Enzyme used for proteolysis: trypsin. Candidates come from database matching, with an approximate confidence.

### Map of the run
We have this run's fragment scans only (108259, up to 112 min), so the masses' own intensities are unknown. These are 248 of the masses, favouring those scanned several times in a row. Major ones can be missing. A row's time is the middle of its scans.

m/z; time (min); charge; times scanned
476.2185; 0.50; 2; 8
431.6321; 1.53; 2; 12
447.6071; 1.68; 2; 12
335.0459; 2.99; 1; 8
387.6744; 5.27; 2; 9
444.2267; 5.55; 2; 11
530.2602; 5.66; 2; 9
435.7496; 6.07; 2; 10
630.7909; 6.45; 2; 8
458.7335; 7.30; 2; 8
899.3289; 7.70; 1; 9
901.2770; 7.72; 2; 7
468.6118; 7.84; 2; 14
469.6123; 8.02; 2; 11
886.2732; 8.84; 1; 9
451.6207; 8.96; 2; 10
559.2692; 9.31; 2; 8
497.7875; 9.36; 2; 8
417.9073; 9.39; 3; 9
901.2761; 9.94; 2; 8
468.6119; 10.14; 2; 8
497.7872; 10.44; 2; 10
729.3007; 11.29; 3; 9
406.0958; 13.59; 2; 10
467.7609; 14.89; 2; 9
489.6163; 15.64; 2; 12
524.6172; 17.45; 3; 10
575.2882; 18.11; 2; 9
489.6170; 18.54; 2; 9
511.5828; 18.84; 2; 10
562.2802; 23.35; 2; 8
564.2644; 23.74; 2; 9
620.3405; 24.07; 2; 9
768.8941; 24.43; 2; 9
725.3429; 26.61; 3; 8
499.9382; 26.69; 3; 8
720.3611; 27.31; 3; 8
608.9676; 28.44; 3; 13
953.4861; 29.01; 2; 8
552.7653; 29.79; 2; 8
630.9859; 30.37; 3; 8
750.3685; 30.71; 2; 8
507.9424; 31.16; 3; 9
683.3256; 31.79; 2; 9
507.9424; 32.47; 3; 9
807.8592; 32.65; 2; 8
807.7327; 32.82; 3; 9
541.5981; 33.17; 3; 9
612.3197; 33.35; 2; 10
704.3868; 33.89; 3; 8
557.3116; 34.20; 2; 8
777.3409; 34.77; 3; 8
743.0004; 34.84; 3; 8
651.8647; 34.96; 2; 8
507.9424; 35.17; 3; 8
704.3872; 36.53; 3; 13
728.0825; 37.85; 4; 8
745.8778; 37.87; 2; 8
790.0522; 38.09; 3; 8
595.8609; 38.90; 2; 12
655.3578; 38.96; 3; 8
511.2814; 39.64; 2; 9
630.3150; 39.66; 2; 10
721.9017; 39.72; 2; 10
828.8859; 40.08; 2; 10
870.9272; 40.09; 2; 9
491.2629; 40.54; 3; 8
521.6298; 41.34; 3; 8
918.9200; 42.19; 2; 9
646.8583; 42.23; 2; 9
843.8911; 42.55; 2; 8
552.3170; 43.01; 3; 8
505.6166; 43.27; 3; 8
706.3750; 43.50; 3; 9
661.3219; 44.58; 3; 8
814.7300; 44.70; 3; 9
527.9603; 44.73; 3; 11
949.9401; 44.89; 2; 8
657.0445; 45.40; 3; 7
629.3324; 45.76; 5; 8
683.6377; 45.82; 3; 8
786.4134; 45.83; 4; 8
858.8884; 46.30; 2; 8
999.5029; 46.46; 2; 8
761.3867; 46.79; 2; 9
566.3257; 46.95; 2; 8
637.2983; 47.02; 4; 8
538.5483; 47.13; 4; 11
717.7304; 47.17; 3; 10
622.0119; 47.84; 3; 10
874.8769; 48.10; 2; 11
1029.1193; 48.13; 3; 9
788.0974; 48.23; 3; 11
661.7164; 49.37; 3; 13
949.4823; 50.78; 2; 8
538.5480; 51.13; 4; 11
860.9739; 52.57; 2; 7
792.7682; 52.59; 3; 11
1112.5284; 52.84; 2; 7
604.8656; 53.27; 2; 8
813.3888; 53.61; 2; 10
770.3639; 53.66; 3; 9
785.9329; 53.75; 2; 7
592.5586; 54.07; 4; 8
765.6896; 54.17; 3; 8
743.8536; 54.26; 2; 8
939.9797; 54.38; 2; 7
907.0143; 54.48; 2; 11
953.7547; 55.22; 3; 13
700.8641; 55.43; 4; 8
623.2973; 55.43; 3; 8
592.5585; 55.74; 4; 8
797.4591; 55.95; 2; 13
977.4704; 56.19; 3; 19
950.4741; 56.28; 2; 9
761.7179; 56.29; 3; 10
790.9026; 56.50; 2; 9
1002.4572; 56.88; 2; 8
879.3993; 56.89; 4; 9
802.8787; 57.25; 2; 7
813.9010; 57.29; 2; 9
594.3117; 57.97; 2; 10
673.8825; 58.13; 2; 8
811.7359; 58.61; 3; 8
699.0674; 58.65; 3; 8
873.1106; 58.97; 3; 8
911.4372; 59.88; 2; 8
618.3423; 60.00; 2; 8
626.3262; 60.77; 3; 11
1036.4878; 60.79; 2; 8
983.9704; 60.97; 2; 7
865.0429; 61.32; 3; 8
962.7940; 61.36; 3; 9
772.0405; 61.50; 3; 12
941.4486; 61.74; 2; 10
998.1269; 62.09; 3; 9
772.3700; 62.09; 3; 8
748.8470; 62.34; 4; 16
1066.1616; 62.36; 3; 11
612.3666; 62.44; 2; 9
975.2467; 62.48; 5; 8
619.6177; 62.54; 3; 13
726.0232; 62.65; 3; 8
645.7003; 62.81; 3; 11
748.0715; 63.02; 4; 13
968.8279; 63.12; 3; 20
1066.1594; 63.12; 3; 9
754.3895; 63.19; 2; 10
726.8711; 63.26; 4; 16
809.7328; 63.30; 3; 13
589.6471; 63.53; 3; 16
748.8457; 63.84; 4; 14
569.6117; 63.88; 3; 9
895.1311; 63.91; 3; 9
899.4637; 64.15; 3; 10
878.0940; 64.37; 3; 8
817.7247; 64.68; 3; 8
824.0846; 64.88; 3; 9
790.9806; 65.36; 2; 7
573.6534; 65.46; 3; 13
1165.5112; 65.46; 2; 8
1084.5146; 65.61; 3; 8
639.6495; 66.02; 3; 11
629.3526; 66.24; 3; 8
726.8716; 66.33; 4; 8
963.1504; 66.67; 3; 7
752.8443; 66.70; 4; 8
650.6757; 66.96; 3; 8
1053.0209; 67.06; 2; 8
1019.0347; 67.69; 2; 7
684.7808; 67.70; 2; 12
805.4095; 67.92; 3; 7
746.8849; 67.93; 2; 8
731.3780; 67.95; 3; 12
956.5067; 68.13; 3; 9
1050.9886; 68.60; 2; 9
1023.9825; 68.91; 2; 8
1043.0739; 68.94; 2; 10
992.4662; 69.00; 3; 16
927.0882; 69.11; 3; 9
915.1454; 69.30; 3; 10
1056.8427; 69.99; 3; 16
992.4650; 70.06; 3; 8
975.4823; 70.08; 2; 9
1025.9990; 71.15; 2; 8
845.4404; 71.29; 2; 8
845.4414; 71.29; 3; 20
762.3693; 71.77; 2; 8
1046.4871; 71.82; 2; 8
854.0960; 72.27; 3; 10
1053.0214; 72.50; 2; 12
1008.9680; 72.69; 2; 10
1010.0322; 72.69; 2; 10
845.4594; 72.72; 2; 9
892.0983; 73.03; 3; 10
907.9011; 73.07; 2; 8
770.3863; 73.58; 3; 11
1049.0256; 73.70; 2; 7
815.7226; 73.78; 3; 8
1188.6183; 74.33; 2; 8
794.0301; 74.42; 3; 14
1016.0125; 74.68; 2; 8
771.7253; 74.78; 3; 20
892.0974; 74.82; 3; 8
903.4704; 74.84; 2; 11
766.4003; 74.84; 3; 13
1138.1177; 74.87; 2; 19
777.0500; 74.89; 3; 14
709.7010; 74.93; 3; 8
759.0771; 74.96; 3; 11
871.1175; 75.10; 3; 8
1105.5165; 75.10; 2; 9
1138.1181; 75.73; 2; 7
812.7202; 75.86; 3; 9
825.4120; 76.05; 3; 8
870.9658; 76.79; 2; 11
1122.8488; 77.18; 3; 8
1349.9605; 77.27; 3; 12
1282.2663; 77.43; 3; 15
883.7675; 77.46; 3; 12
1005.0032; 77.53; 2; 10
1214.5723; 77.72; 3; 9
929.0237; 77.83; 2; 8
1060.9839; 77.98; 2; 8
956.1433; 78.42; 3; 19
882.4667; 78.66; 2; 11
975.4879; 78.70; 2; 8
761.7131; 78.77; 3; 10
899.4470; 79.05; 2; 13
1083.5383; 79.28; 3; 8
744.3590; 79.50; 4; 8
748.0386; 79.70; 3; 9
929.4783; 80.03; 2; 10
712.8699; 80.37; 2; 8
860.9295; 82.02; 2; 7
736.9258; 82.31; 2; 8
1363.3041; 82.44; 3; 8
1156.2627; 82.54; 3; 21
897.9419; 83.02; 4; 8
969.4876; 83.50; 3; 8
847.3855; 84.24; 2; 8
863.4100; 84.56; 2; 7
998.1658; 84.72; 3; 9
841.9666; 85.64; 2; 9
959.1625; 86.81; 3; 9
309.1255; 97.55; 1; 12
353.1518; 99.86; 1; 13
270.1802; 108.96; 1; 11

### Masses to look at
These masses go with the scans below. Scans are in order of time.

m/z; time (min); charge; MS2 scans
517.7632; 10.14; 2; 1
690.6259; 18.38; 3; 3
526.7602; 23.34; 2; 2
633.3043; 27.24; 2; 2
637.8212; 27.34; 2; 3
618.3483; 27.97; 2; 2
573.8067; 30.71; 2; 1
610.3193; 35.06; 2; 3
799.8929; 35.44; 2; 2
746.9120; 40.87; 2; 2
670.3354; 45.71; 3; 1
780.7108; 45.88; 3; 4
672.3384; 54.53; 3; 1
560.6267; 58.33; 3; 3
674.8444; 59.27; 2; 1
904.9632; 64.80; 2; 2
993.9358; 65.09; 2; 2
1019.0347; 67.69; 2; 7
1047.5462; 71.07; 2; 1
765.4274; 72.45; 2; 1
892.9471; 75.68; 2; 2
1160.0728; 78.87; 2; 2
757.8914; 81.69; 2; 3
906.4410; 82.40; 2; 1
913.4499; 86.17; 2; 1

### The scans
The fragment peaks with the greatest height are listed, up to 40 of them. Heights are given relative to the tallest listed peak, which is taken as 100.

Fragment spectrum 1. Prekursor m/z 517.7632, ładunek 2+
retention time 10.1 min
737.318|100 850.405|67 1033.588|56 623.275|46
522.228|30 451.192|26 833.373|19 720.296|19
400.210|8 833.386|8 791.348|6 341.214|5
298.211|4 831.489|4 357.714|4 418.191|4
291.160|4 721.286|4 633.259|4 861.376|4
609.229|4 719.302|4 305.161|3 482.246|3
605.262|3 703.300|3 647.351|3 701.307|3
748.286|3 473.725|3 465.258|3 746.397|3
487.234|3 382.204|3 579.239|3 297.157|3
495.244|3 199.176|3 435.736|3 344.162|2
Peaks accounted for: 737.32 = y7 | 850.41 = y8 | 623.28 = y6 | 522.23 = y5 | 451.19 = y4 | 720.30 = y7-NH3 | 833.39 = y8-NH3 | 341.21 = int. LLN | 298.21 = b3 | 291.16 = y3 | 719.30 = y7-H2O | 482.25 = y9 2+ | 605.26 = y6-H2O
What it could be:
  ALLNTAC(cam)SGK (99%)

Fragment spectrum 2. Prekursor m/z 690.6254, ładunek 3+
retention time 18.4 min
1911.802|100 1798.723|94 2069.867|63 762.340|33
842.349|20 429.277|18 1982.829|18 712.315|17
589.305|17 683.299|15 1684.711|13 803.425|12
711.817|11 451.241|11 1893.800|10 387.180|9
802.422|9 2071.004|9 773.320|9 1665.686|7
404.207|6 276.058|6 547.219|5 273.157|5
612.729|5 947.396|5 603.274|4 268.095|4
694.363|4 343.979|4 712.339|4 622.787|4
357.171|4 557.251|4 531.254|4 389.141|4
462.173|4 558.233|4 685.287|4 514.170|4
Peaks accounted for: 1911.80 = y17 | 1798.72 = y16 | 2069.87 = prec | 762.34 = y14 2+ | 842.35 = y15 2+ | 429.28 = y4 | 1982.83 = y18 | 712.32 = y13 2+ 13C | 589.31 = y5 | 683.30 = y12 2+ | 711.82 = y13 2+ | 451.24 = y8 2+ | 1893.80 = y17-H2O | 387.18 = b4 | 802.42 = y7 | 1665.69 = y15-H2O | 547.22 = b5 | 947.40 = y17-H2O 2+ | 531.25 = y9 2+
What it could be:
  SALDC(cam)TGC(cam)GSC(cam)VNVC(cam)PGKK (99%)

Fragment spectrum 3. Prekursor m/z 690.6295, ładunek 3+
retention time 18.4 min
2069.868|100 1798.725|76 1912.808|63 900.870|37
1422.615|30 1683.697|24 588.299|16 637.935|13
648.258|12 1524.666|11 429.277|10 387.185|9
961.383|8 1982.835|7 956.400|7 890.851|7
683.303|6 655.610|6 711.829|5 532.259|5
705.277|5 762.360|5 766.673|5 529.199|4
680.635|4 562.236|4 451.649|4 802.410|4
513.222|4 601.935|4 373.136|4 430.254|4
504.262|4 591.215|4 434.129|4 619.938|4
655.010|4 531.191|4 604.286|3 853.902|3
The same precursor as scan 2 and at about the same time. Recurring here: scan 2's b4, y4, y7, y12 2+, y16 and y18.
Peaks accounted for: 2069.87 = prec | 1798.73 = y16 | 1422.62 = y13 | 1683.70 = y15 | 637.94 = y17 3+ | 648.26 = b6 | 429.28 = y4 | 387.19 = b4 | 1982.84 = y18 | 956.40 = y17 2+ | 890.85 = y16-H2O 2+ | 683.30 = y12 2+ | 705.28 = b7 | 529.20 = b5-H2O | 802.41 = y7 | 434.13 = int. DC(cam)TG
What it could be:
  SALDC(cam)TGC(cam)GSC(cam)VNVC(cam)PGKK (90%)

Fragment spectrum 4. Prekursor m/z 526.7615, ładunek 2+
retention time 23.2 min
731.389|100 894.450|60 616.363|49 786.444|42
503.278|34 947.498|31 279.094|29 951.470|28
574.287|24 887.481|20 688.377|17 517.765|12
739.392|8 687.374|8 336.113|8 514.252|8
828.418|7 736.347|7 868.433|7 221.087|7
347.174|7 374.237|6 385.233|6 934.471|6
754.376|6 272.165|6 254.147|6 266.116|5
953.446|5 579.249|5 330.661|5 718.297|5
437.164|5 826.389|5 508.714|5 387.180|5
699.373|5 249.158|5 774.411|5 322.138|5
Peaks accounted for: 731.39 = y7 | 894.45 = y8 | 616.36 = y6 | 503.28 = y5 | 279.09 = int. YD | 951.47 = y9 | 374.24 = y4 | 718.30 = b7-H2O | 437.16 = b4 | 322.14 = b3
What it could be:
  TGYDLEGVAK (99%)

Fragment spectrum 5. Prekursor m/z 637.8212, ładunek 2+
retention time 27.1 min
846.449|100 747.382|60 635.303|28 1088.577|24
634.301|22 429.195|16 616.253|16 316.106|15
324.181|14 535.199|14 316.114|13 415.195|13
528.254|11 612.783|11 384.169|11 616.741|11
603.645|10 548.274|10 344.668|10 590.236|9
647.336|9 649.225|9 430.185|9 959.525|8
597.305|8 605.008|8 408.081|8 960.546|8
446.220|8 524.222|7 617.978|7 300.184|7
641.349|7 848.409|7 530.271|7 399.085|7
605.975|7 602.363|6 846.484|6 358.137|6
Peaks accounted for: 846.45 = y8 | 747.38 = y7 | 1088.58 = y10 | 634.30 = y6 | 429.20 = b4 | 316.11 = b3 | 528.25 = b5 | 959.53 = y9 | 446.22 = y4 | 641.35 = b6
What it could be:
  GEEIVISTPDSK (99%)

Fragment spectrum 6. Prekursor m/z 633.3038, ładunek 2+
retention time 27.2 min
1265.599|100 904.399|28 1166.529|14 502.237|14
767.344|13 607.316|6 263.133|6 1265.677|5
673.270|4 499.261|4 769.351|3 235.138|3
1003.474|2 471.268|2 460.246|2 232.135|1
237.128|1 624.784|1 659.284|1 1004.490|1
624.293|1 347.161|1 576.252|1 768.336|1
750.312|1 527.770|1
Peaks accounted for: 1265.60 = prec | 904.40 = y7 | 1166.53 = y9 | 502.24 = y8 2+ | 767.34 = y6 | 607.32 = y5 | 263.13 = b2 | 499.26 = b4 | 235.14 = a2 | 1003.47 = y8 | 471.27 = a4 | 460.25 = y4 | 232.14 = y2 | 624.78 = prec-NH3 2+ | 659.28 = b5 | 624.29 = prec-H2O 2+ | 347.16 = y3 | 750.31 = y6-NH3
What it could be:
  VYVHC(cam)FLDGR (99%)

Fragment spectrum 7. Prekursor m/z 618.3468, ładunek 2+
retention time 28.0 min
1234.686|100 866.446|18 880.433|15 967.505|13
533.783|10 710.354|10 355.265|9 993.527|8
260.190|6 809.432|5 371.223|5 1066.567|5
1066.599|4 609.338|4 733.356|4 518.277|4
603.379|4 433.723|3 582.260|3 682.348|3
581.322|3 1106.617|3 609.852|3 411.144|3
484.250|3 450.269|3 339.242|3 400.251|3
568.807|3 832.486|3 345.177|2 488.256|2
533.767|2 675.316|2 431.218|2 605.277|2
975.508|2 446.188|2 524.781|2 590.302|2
Peaks accounted for: 1234.69 = prec | 880.43 = y7 | 355.27 = b3 | 993.53 = y8 | 260.19 = y2 | 371.22 = y3-H2O | 609.34 = prec-NH3 2+ | 733.36 = y6 | 518.28 = y4 | 603.38 = b5 | 1106.62 = y9 | 488.26 = b8 2+ | 975.51 = b8
What it could be:
  KLIFTNEELK isolated at M+1 (90%)

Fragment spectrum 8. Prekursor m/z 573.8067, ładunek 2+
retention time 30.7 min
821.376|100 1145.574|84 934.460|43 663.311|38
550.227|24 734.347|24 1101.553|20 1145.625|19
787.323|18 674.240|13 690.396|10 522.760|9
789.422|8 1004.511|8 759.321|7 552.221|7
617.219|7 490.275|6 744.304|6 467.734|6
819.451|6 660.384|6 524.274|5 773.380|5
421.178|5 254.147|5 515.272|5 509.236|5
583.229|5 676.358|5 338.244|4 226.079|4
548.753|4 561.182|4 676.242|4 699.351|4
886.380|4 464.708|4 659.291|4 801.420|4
Peaks accounted for: 821.38 = y7 | 934.46 = y8 | 663.31 = y5 | 550.23 = y4 | 734.35 = y6 | 467.73 = y8 2+ | 524.27 = y9 2+ | 421.18 = y3 | 515.27 = y9-H2O 2+
What it could be:
  VLISAIENC(cam)K (99%)

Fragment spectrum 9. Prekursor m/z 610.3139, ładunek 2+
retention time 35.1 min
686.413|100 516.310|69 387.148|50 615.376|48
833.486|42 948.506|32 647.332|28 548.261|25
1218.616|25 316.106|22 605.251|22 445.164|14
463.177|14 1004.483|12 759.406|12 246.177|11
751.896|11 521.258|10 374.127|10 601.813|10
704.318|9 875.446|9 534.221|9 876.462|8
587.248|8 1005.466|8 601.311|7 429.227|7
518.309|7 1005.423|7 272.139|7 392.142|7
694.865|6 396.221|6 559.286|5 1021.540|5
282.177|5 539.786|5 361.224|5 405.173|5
Peaks accounted for: 686.41 = y7 | 516.31 = y5 | 387.15 = b4 | 615.38 = y6 | 833.49 = y8 | 948.51 = y9 | 605.25 = b6 | 463.18 = int. AEDF | 246.18 = y2 | 601.81 = prec-H2O 2+ 13C | 704.32 = b7 | 601.31 = prec-H2O 2+ | 392.14 = int. EDF
What it could be:
  AAEDFAVGNVVK (99%)

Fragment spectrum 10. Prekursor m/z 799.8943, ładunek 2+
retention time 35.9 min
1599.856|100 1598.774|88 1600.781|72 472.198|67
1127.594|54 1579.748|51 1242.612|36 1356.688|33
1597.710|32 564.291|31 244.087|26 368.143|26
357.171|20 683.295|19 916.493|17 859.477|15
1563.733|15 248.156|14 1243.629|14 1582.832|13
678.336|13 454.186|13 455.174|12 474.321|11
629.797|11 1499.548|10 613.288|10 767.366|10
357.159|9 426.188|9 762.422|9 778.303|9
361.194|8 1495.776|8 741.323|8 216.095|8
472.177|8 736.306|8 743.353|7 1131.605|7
Peaks accounted for: 1598.77 = prec | 472.20 = b4 | 1127.59 = y10 | 1242.61 = y11 | 564.29 = y10 2+ | 244.09 = b2 | 357.17 = b3 | 683.30 = b6 | 916.49 = y8 | 859.48 = y7 | 248.16 = y2 | 678.34 = y12 2+ | 454.19 = b4-H2O | 455.17 = b4-NH3 | 474.32 = y4 | 613.29 = y11-NH3 2+ | 762.42 = y6 | 216.10 = a2
What it could be:
  NELDPNGPC(cam)QIITK (99%)

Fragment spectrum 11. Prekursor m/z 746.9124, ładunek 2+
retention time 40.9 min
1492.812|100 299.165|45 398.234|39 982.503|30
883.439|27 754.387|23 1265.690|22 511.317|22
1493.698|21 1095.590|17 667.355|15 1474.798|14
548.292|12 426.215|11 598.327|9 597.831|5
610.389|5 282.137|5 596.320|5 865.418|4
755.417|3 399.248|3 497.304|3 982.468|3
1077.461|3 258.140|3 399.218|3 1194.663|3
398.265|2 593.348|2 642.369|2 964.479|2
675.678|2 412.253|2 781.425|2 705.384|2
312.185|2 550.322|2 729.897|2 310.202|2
Peaks accounted for: 1492.81 = prec | 299.17 = b3 | 398.23 = b4 | 982.50 = y9 | 883.44 = y8 | 754.39 = y7 | 1265.69 = y12 | 511.32 = b5 | 1095.59 = y10 | 667.36 = y6 | 548.29 = y10 2+ | 426.22 = y3 | 597.83 = y11 2+ | 610.39 = b6 | 282.14 = b3-NH3 | 596.32 = y5 | 865.42 = y8-H2O | 1194.66 = y11 | 964.48 = y9-H2O
What it could be:
  NLAVIVESAAVNHR (99%)

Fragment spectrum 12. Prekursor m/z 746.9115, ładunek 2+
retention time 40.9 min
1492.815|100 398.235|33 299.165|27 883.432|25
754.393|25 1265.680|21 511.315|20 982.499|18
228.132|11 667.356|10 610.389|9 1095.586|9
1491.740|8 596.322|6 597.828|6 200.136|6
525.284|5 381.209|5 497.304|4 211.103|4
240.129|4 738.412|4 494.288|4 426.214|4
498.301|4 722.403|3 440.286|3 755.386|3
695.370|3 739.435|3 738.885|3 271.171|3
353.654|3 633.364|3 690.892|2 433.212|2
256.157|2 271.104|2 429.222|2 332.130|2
Same precursor as scan 11 and at about the same time. Recurring here: that scan's y5, y6, y7, y8, y9, y10, y11 2+ and y12.
Peaks accounted for: 1492.82 = prec | 398.24 = b4 | 299.17 = b3 | 883.43 = y8 | 754.39 = y7 | 1265.68 = y12 | 511.32 = b5 | 982.50 = y9 | 228.13 = b2 | 667.36 = y6 | 610.39 = b6 | 1095.59 = y10 | 596.32 = y5 | 597.83 = y11 2+ | 200.14 = a2 | 525.28 = y4 | 381.21 = b4-NH3 | 211.10 = b2-NH3 | 738.41 = prec-NH3 2+ | 494.29 = b5-NH3 | 426.21 = y3 | 722.40 = b7-NH3 | 739.44 = b7 | 271.17 = a3 | 433.21 = y8-H2O 2+
What it could be:
  NLAVIVESAAVNHR (99%)

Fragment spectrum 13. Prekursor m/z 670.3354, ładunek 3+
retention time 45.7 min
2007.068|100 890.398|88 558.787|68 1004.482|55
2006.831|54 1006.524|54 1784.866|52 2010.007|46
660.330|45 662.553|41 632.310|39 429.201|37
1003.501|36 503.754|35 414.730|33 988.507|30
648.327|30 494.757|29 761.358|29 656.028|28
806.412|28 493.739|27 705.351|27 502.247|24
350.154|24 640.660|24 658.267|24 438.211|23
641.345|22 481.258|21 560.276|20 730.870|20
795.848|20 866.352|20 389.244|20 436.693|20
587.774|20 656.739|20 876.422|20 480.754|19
Peaks accounted for: 890.40 = y7 | 558.79 = y9 2+ | 1006.52 = b10 | 632.31 = y5 | 1003.50 = y8 | 503.75 = b10 2+ | 988.51 = b10-H2O | 648.33 = b6 | 494.76 = b10-H2O 2+ | 761.36 = y6 | 806.41 = b8 | 493.74 = y8-NH3 2+ | 705.35 = b7 | 502.25 = y8 2+ | 438.21 = b9-H2O 2+ | 730.87 = y13 2+ | 389.24 = y3 | 436.69 = y7-H2O 2+ | 876.42 = b9-NH3
What it could be:
  AKGYEVGTSLLEEDQLEK (99%)

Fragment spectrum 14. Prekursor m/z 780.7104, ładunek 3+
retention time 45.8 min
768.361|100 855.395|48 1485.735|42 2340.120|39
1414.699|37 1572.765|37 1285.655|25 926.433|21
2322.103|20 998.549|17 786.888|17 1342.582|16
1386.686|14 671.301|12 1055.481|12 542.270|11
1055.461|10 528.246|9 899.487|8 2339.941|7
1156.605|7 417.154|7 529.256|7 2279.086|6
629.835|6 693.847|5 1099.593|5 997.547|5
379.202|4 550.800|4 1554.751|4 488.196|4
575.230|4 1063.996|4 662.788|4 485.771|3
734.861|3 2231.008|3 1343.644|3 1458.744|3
Peaks accounted for: 768.36 = y6 | 855.40 = y7 | 1485.74 = b14 | 2340.12 = prec | 1414.70 = b13 | 1572.77 = b15 | 1285.66 = b12 | 926.43 = y8 | 998.55 = b9 | 786.89 = b15 2+ | 1342.58 = y12 | 1055.48 = y9 | 542.27 = y4 | 528.25 = y9 2+ | 899.49 = b8 | 1156.61 = b11 | 529.26 = b5 | 1099.59 = b10 | 379.20 = y3 | 1554.75 = y14 | 662.79 = y12-H2O 2+ | 734.86 = b14-NH3 2+
What it could be:
  LTDAQKELVTGEEASPEYFGR (99%)

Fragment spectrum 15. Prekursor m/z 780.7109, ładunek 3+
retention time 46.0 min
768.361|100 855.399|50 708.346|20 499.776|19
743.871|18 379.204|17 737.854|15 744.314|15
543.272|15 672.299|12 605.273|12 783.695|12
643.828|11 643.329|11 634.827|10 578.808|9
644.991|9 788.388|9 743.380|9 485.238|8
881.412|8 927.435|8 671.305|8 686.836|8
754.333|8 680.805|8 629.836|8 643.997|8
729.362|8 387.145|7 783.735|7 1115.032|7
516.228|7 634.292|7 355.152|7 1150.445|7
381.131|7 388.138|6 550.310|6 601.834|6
Same precursor as scan 14 and at about the same time. Recurring here: that scan's y3, y6 and y7.
Peaks accounted for: 768.36 = y6 | 855.40 = y7 | 499.78 = b9 2+ | 379.20 = y3 | 643.83 = b12 2+ 13C | 643.33 = b12 2+ | 634.83 = b12-NH3 2+ | 578.81 = b11 2+ | 743.38 = b14 2+ | 671.31 = y5 | 387.15 = int. GEEA | 550.31 = b10 2+
What it could be:
  LTDAQKELVTGEEASPEYFGR (90%)

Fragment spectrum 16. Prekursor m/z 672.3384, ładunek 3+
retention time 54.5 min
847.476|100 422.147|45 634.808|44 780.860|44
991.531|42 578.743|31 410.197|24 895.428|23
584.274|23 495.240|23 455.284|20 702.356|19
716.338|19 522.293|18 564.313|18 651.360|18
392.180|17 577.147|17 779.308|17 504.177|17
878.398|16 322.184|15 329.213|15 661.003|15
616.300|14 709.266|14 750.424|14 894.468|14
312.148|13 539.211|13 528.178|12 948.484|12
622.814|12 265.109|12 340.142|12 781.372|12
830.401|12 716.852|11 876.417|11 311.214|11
Peaks accounted for: 847.48 = y7 | 634.81 = y10 2+ | 780.86 = y12 2+ | 455.28 = b4 | 716.34 = y11 2+ | 651.36 = y5 | 392.18 = int. VEY | 750.42 = y6 | 830.40 = y13 2+
What it could be:
  LIEVEYEEYPVEIHPR (90%)

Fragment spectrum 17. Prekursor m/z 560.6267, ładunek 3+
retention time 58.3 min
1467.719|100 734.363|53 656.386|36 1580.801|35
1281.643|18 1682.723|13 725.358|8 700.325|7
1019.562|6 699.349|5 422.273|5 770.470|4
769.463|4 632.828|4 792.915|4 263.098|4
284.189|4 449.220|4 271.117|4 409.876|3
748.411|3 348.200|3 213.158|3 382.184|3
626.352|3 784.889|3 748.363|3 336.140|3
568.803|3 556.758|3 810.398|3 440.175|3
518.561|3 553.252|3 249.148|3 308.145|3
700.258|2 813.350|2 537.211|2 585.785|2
Peaks accounted for: 1467.72 = y12 | 734.36 = y12 2+ | 656.39 = y5 | 1580.80 = y13 | 1281.64 = y10 | 725.36 = y12-H2O 2+ | 1019.56 = y8 | 422.27 = y3 | 769.46 = y6 | 348.20 = int. LPH | 213.16 = b2 | 382.18 = int. PHF
What it could be:
  VLADFDSYLPHFKK (99%)

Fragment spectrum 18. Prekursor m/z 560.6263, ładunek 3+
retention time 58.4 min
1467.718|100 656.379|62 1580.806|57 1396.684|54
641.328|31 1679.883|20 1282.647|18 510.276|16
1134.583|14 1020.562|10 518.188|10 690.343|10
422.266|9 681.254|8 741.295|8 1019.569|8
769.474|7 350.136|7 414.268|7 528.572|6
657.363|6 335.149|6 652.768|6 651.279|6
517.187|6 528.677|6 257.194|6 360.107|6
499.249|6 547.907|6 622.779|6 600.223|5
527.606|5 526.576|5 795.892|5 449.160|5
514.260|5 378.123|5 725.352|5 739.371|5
The same precursor as scan 17 and at about the same time. Recurring here: that scan's y3, y5, y6, y8, y12 and y13.
Peaks accounted for: 1467.72 = y12 | 656.38 = y5 | 1580.81 = y13 | 1396.68 = y11 | 641.33 = y10 2+ | 510.28 = y8 2+ | 1134.58 = y9 | 690.34 = y11-NH3 2+ | 422.27 = y3 | 1019.57 = y8 | 769.47 = y6 | 257.19 = y2-H2O | 527.61 = y13 3+ | 725.35 = y12-H2O 2+
What it could be:
  VLADFDSYLPHFKK (99%)

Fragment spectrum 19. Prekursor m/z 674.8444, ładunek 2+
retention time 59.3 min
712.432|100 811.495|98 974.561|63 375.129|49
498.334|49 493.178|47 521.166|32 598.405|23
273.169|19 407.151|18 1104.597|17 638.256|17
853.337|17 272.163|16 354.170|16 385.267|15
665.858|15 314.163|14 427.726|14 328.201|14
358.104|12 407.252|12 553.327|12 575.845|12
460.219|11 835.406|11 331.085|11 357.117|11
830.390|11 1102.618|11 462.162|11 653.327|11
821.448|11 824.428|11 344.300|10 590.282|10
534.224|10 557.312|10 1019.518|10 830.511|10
Peaks accounted for: 712.43 = y6 | 811.50 = y7 | 974.56 = y8 | 375.13 = b3 | 498.33 = y4 | 521.17 = b4-NH3 | 407.15 = int. DQY | 358.10 = b3-NH3 | 357.12 = b3-H2O | 1102.62 = y9
What it could be:
  MDQYVDVLIPR (85%)
  none of these (15%)

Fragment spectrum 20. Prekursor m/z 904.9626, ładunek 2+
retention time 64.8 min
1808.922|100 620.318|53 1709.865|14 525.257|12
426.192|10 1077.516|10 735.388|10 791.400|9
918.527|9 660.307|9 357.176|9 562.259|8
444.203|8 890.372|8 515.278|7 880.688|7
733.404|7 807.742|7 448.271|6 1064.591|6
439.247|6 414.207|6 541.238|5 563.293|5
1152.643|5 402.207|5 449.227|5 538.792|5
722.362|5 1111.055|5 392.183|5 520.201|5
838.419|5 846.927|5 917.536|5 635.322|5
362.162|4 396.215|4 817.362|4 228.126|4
Peaks accounted for: 1808.92 = prec | 620.32 = y6 | 1709.87 = y16 | 525.26 = b5-H2O | 426.19 = b4-H2O | 791.40 = y15 2+ | 357.18 = b3 | 444.20 = b4 | 733.40 = y7 | 448.27 = y4 | 1064.59 = y10 | 563.29 = y5 | 846.93 = y16-NH3 2+ | 917.54 = y9
What it could be:
  VQESVDSFAILGDSTLK (99%)

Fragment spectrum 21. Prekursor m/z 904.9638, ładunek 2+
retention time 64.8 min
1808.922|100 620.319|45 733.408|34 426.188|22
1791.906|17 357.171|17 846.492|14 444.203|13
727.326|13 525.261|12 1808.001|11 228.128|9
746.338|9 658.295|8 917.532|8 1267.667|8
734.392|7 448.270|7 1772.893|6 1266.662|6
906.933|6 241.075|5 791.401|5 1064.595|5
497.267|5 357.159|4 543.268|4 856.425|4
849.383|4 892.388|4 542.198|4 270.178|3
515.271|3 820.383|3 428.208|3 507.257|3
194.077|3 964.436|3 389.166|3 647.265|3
Same precursor as scan 20 and at about the same time. The peaks in common include that scan's b3, b4, y4, y6, y7, y9, y10 and y15 2+.
Peaks accounted for: 1808.92 = prec | 620.32 = y6 | 733.41 = y7 | 426.19 = b4-H2O | 357.17 = b3 | 846.49 = y8 | 444.20 = b4 | 727.33 = b7-H2O | 525.26 = b5-H2O | 228.13 = b2 | 658.30 = b6 | 917.53 = y9 | 1267.67 = y12 13C | 448.27 = y4 | 1266.66 = y12 | 791.40 = y15 2+ | 1064.60 = y10 | 543.27 = b5 | 892.39 = b8 | 389.17 = int. SVDS
What it could be:
  VQESVDSFAILGDSTLK (99%)

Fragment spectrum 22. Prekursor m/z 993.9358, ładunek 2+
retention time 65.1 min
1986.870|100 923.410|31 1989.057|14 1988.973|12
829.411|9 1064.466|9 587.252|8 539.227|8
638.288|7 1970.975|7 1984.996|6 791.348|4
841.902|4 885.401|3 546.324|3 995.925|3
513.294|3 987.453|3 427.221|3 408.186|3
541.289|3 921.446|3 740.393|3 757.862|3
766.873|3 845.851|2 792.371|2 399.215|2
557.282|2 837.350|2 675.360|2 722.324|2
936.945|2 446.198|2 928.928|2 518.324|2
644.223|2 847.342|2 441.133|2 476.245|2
Peaks accounted for: 923.41 = y8 | 1064.47 = b10 | 587.25 = b6 | 539.23 = y4 | 638.29 = y5 | 791.35 = b8 | 885.40 = y15-H2O 2+ | 427.22 = b5 | 408.19 = y3
What it could be:
  AGAVQC(cam)GFC(cam)IPGMVMC(cam)TK (90%)

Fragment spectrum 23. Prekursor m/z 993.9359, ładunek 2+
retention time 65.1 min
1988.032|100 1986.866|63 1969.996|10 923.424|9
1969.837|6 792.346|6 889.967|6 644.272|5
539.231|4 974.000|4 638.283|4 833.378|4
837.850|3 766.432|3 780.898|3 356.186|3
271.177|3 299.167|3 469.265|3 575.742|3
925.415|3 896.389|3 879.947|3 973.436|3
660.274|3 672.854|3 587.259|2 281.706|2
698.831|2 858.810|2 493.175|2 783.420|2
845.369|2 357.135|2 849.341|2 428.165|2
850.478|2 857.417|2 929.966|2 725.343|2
The same precursor as scan 22 and at about the same time. Shared peaks include that scan's b6, y4 and y8.
Peaks accounted for: 1986.87 = prec | 923.42 = y8 | 644.27 = b7 | 539.23 = y4 | 271.18 = a4 | 299.17 = b4 | 587.26 = b6
What it could be:
  AGAVQC(cam)GFC(cam)IPGMVMC(cam)TK (90%)

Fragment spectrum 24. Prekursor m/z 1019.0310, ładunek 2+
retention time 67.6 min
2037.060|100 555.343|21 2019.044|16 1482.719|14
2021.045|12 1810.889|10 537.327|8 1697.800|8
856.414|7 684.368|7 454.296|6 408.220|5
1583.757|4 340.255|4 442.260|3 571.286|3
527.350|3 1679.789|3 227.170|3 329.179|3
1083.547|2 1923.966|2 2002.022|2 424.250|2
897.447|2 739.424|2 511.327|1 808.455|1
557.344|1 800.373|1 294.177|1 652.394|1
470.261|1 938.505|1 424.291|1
Peaks accounted for: 2037.06 = prec | 555.34 = b5 | 1482.72 = y14 | 1810.89 = y17 | 537.33 = b5-H2O | 1697.80 = y16 | 856.41 = y7 | 684.37 = y5 | 454.30 = b4 | 408.22 = y3 | 1583.76 = y15 | 340.26 = b3 | 442.26 = int. LINT | 571.29 = y4 | 527.35 = a5 | 1679.79 = y16-H2O | 227.17 = b2 | 329.18 = int. INT | 1083.55 = y10 | 1923.97 = y18 | 897.45 = y17-NH3 2+ | 739.42 = b7 | 808.46 = b8-H2O | 294.18 = y2 | 652.39 = b6
What it could be:
  ILINTPSSQGGIGDLYNFK (99%)

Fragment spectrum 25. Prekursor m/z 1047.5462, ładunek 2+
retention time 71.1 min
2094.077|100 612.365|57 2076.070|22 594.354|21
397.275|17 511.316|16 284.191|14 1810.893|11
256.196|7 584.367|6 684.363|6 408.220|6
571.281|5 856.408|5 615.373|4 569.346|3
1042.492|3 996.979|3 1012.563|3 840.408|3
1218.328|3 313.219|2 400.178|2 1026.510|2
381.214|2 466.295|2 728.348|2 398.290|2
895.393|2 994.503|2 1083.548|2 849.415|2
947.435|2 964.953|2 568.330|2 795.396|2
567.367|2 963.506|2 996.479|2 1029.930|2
Compared with scan 24, the neutral mass is about 57.03 Da heavier. The peaks in common include scan 24's y3, y4, y5, y7, y10 and y17. Shifted by that mass: that scan's b3 to 397.28, b4 to 511.32, b5 to 612.37.
Peaks accounted for: 612.37 = b5 | 594.35 = b5-H2O | 397.28 = b3 | 511.32 = b4 | 284.19 = b2 | 1810.89 = y17 | 256.20 = a2 | 584.37 = a5 | 684.36 = y5 | 408.22 = y3 | 571.28 = y4 | 856.41 = y7 | 840.41 = y16-H2O 2+ | 400.18 = int. NTPS | 1026.51 = y9 | 994.50 = b9-NH3 | 1083.55 = y10 | 849.42 = y16 2+
What it could be:
  (cam)-ILINTPSSQGGIGDLYNFK (75%)
  none of these (25%)

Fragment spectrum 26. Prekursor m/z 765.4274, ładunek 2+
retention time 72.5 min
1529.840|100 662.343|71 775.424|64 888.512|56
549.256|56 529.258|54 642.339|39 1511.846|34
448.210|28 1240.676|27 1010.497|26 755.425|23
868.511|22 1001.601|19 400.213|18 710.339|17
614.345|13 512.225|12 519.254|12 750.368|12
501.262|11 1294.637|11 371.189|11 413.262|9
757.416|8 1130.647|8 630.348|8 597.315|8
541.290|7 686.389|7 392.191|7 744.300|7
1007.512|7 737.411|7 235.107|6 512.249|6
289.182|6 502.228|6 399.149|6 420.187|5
Peaks accounted for: 1529.84 = prec | 662.34 = y6 | 775.42 = y7 | 888.51 = y8 | 549.26 = y5 | 529.26 = b5 | 642.34 = b6 | 448.21 = y4 | 1240.68 = y11-H2O | 755.43 = b7 | 868.51 = b8 | 1001.60 = y9 | 400.21 = b4 | 614.35 = a6 | 512.23 = b5-NH3 | 501.26 = a5 | 371.19 = int. LQE | 757.42 = y7-H2O | 1130.65 = y10 | 686.39 = y12 2+ | 737.41 = b7-H2O
What it could be:
  TGLQEILILTGESR (99%)

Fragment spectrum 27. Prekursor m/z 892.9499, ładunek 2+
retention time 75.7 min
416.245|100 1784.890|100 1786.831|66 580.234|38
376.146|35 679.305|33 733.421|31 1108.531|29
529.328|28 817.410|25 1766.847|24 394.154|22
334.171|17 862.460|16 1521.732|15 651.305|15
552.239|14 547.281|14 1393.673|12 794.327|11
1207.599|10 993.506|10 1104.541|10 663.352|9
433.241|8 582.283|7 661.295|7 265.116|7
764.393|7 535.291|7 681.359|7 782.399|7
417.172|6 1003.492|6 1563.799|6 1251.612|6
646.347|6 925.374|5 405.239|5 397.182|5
Peaks accounted for: 1784.89 = prec | 817.41 = y8 | 334.17 = b3 | 547.28 = y5 | 1104.54 = y10 | 663.35 = b6-H2O | 433.24 = b4 | 764.39 = b7-H2O | 681.36 = b6 | 782.40 = b7 | 1003.49 = y9 | 1251.61 = y11 | 646.35 = y6
What it could be:
  YGLVTFTWGNVSGIDR (99%)

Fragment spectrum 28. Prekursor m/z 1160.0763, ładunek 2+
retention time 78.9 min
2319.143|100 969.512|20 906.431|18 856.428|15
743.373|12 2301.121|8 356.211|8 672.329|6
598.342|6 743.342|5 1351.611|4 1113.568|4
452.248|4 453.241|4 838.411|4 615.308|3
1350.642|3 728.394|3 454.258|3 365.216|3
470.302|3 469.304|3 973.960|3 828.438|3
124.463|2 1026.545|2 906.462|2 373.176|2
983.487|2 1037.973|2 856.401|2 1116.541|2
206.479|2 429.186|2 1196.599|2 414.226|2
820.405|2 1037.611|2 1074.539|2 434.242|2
Peaks accounted for: 2319.14 = prec | 969.51 = b8 | 906.43 = y8 | 856.43 = b7 | 743.37 = y7 | 356.21 = b3 | 672.33 = y6 | 598.34 = b5 | 1113.57 = b10 | 452.25 = y4 | 838.41 = b7-H2O | 615.31 = y5 | 1350.64 = y13 | 365.22 = y3 | 469.30 = b4 | 973.96 = y18-NH3 2+ | 1026.55 = b9 | 1037.97 = y19-H2O 2+ | 1196.60 = b11-H2O | 434.24 = y4-H2O
What it could be:
  LLEIEEELGSTAQYAGYSAFK (99%)

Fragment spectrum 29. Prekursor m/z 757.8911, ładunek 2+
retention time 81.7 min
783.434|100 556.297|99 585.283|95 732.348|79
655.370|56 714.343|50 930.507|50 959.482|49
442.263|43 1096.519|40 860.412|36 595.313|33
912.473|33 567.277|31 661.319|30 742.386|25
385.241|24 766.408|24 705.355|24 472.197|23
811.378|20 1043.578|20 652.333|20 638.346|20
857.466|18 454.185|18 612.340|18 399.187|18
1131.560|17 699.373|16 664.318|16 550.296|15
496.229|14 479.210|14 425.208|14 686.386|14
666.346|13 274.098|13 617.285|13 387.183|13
Peaks accounted for: 783.43 = y8 | 556.30 = y6 | 585.28 = b6 | 732.35 = b7 | 655.37 = y7 | 714.34 = b7-H2O | 930.51 = y9 | 959.48 = b9 | 442.26 = y5 | 860.41 = b8 | 567.28 = b6-H2O | 385.24 = y4 | 766.41 = y8-NH3 | 472.20 = b5 | 1043.58 = y10 | 638.35 = y7-NH3 | 454.19 = b5-H2O | 686.39 = int. PTLFQV | 274.10 = b3
What it could be:
  SDAPTLFQVNGPVGL (99%)

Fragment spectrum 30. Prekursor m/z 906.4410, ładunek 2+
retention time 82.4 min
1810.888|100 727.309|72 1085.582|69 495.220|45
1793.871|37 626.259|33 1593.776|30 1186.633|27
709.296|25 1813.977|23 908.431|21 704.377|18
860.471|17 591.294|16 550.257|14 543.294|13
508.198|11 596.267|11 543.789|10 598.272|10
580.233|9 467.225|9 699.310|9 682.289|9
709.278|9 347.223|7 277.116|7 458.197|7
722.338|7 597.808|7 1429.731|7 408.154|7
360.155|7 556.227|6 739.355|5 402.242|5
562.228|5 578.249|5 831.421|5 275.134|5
Peaks accounted for: 727.31 = b6 | 1085.58 = y10 | 495.22 = b4 | 626.26 = b5 | 1593.78 = y14 | 1186.63 = y11 | 709.30 = b6-H2O | 704.38 = y6 | 860.47 = y8 | 591.29 = y5 | 543.29 = y10 2+ | 467.23 = a4 | 699.31 = a6 | 347.22 = y3 | 277.12 = int. FE | 408.15 = int. FEM
What it could be:
  AFFEMTPQGVIDEISK (99%)

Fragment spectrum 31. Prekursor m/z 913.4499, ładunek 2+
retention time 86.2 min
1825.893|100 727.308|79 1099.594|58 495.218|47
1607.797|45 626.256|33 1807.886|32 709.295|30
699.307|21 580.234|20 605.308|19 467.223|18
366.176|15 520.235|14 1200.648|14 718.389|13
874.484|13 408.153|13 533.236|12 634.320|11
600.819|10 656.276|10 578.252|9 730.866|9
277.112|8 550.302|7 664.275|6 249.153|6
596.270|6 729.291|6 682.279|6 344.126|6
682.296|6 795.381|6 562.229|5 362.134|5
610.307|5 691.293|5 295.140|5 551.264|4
Relative to scan 30, this peptide measures about 14.02 Da heavier. Recurring here: that scan's b4, b5 and b6. Moved by the same mass, divided by the ion's charge: scan 30's y5 to 605.31, y6 to 718.39, y8 to 874.48, y10 to 1099.59, y10 2+ to 550.30.
Peaks accounted for: 1825.89 = prec | 727.31 = b6 | 1099.59 = y10 | 495.22 = b4 | 1607.80 = y14 | 626.26 = b5 | 709.30 = b6-H2O | 605.31 = y5 | 467.22 = a4 | 366.18 = b3 | 1200.65 = y11 | 718.39 = y6 | 874.48 = y8 | 600.82 = y11 2+ | 730.87 = y13 2+ | 550.30 = y10 2+ | 344.13 = int. EMT-H2O | 795.38 = y14-H2O 2+ | 362.13 = int. EMT | 295.14 = int. FF
What it could be:
  AFFEMTPQGVID(me)EISK (60%)
  AFFEMTPQGVIDE(me)ISK (30%)
  none of these (10%)

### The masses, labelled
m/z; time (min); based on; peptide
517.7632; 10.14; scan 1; ALLNTAC(cam)SGK
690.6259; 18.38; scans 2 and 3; SALDC(cam)TGC(cam)GSC(cam)VNVC(cam)PGKK
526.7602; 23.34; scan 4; TGYDLEGVAK
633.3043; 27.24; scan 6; VYVHC(cam)FLDGR
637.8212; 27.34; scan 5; GEEIVISTPDSK
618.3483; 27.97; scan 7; KLIFTNEELK isolated at M+1
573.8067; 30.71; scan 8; VLISAIENC(cam)K
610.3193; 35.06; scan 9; AAEDFAVGNVVK
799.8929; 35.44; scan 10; NELDPNGPC(cam)QIITK
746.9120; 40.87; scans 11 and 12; NLAVIVESAAVNHR
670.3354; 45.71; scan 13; AKGYEVGTSLLEEDQLEK
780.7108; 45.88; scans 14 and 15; LTDAQKELVTGEEASPEYFGR
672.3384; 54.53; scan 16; LIEVEYEEYPVEIHPR
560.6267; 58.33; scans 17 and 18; VLADFDSYLPHFKK
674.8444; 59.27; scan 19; MDQYVDVLIPR
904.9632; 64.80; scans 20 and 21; VQESVDSFAILGDSTLK
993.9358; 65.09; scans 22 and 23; AGAVQC(cam)GFC(cam)IPGMVMC(cam)TK
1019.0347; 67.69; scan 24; ILINTPSSQGGIGDLYNFK
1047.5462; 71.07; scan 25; (cam)-ILINTPSSQGGIGDLYNFK (uncertain)
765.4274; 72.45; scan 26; TGLQEILILTGESR
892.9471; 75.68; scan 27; YGLVTFTWGNVSGIDR
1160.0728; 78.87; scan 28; LLEIEEELGSTAQYAGYSAFK
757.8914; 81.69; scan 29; SDAPTLFQVNGPVGL
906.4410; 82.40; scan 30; AFFEMTPQGVIDEISK
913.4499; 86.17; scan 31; AFFEMTPQGVID(me)EISK (site uncertain)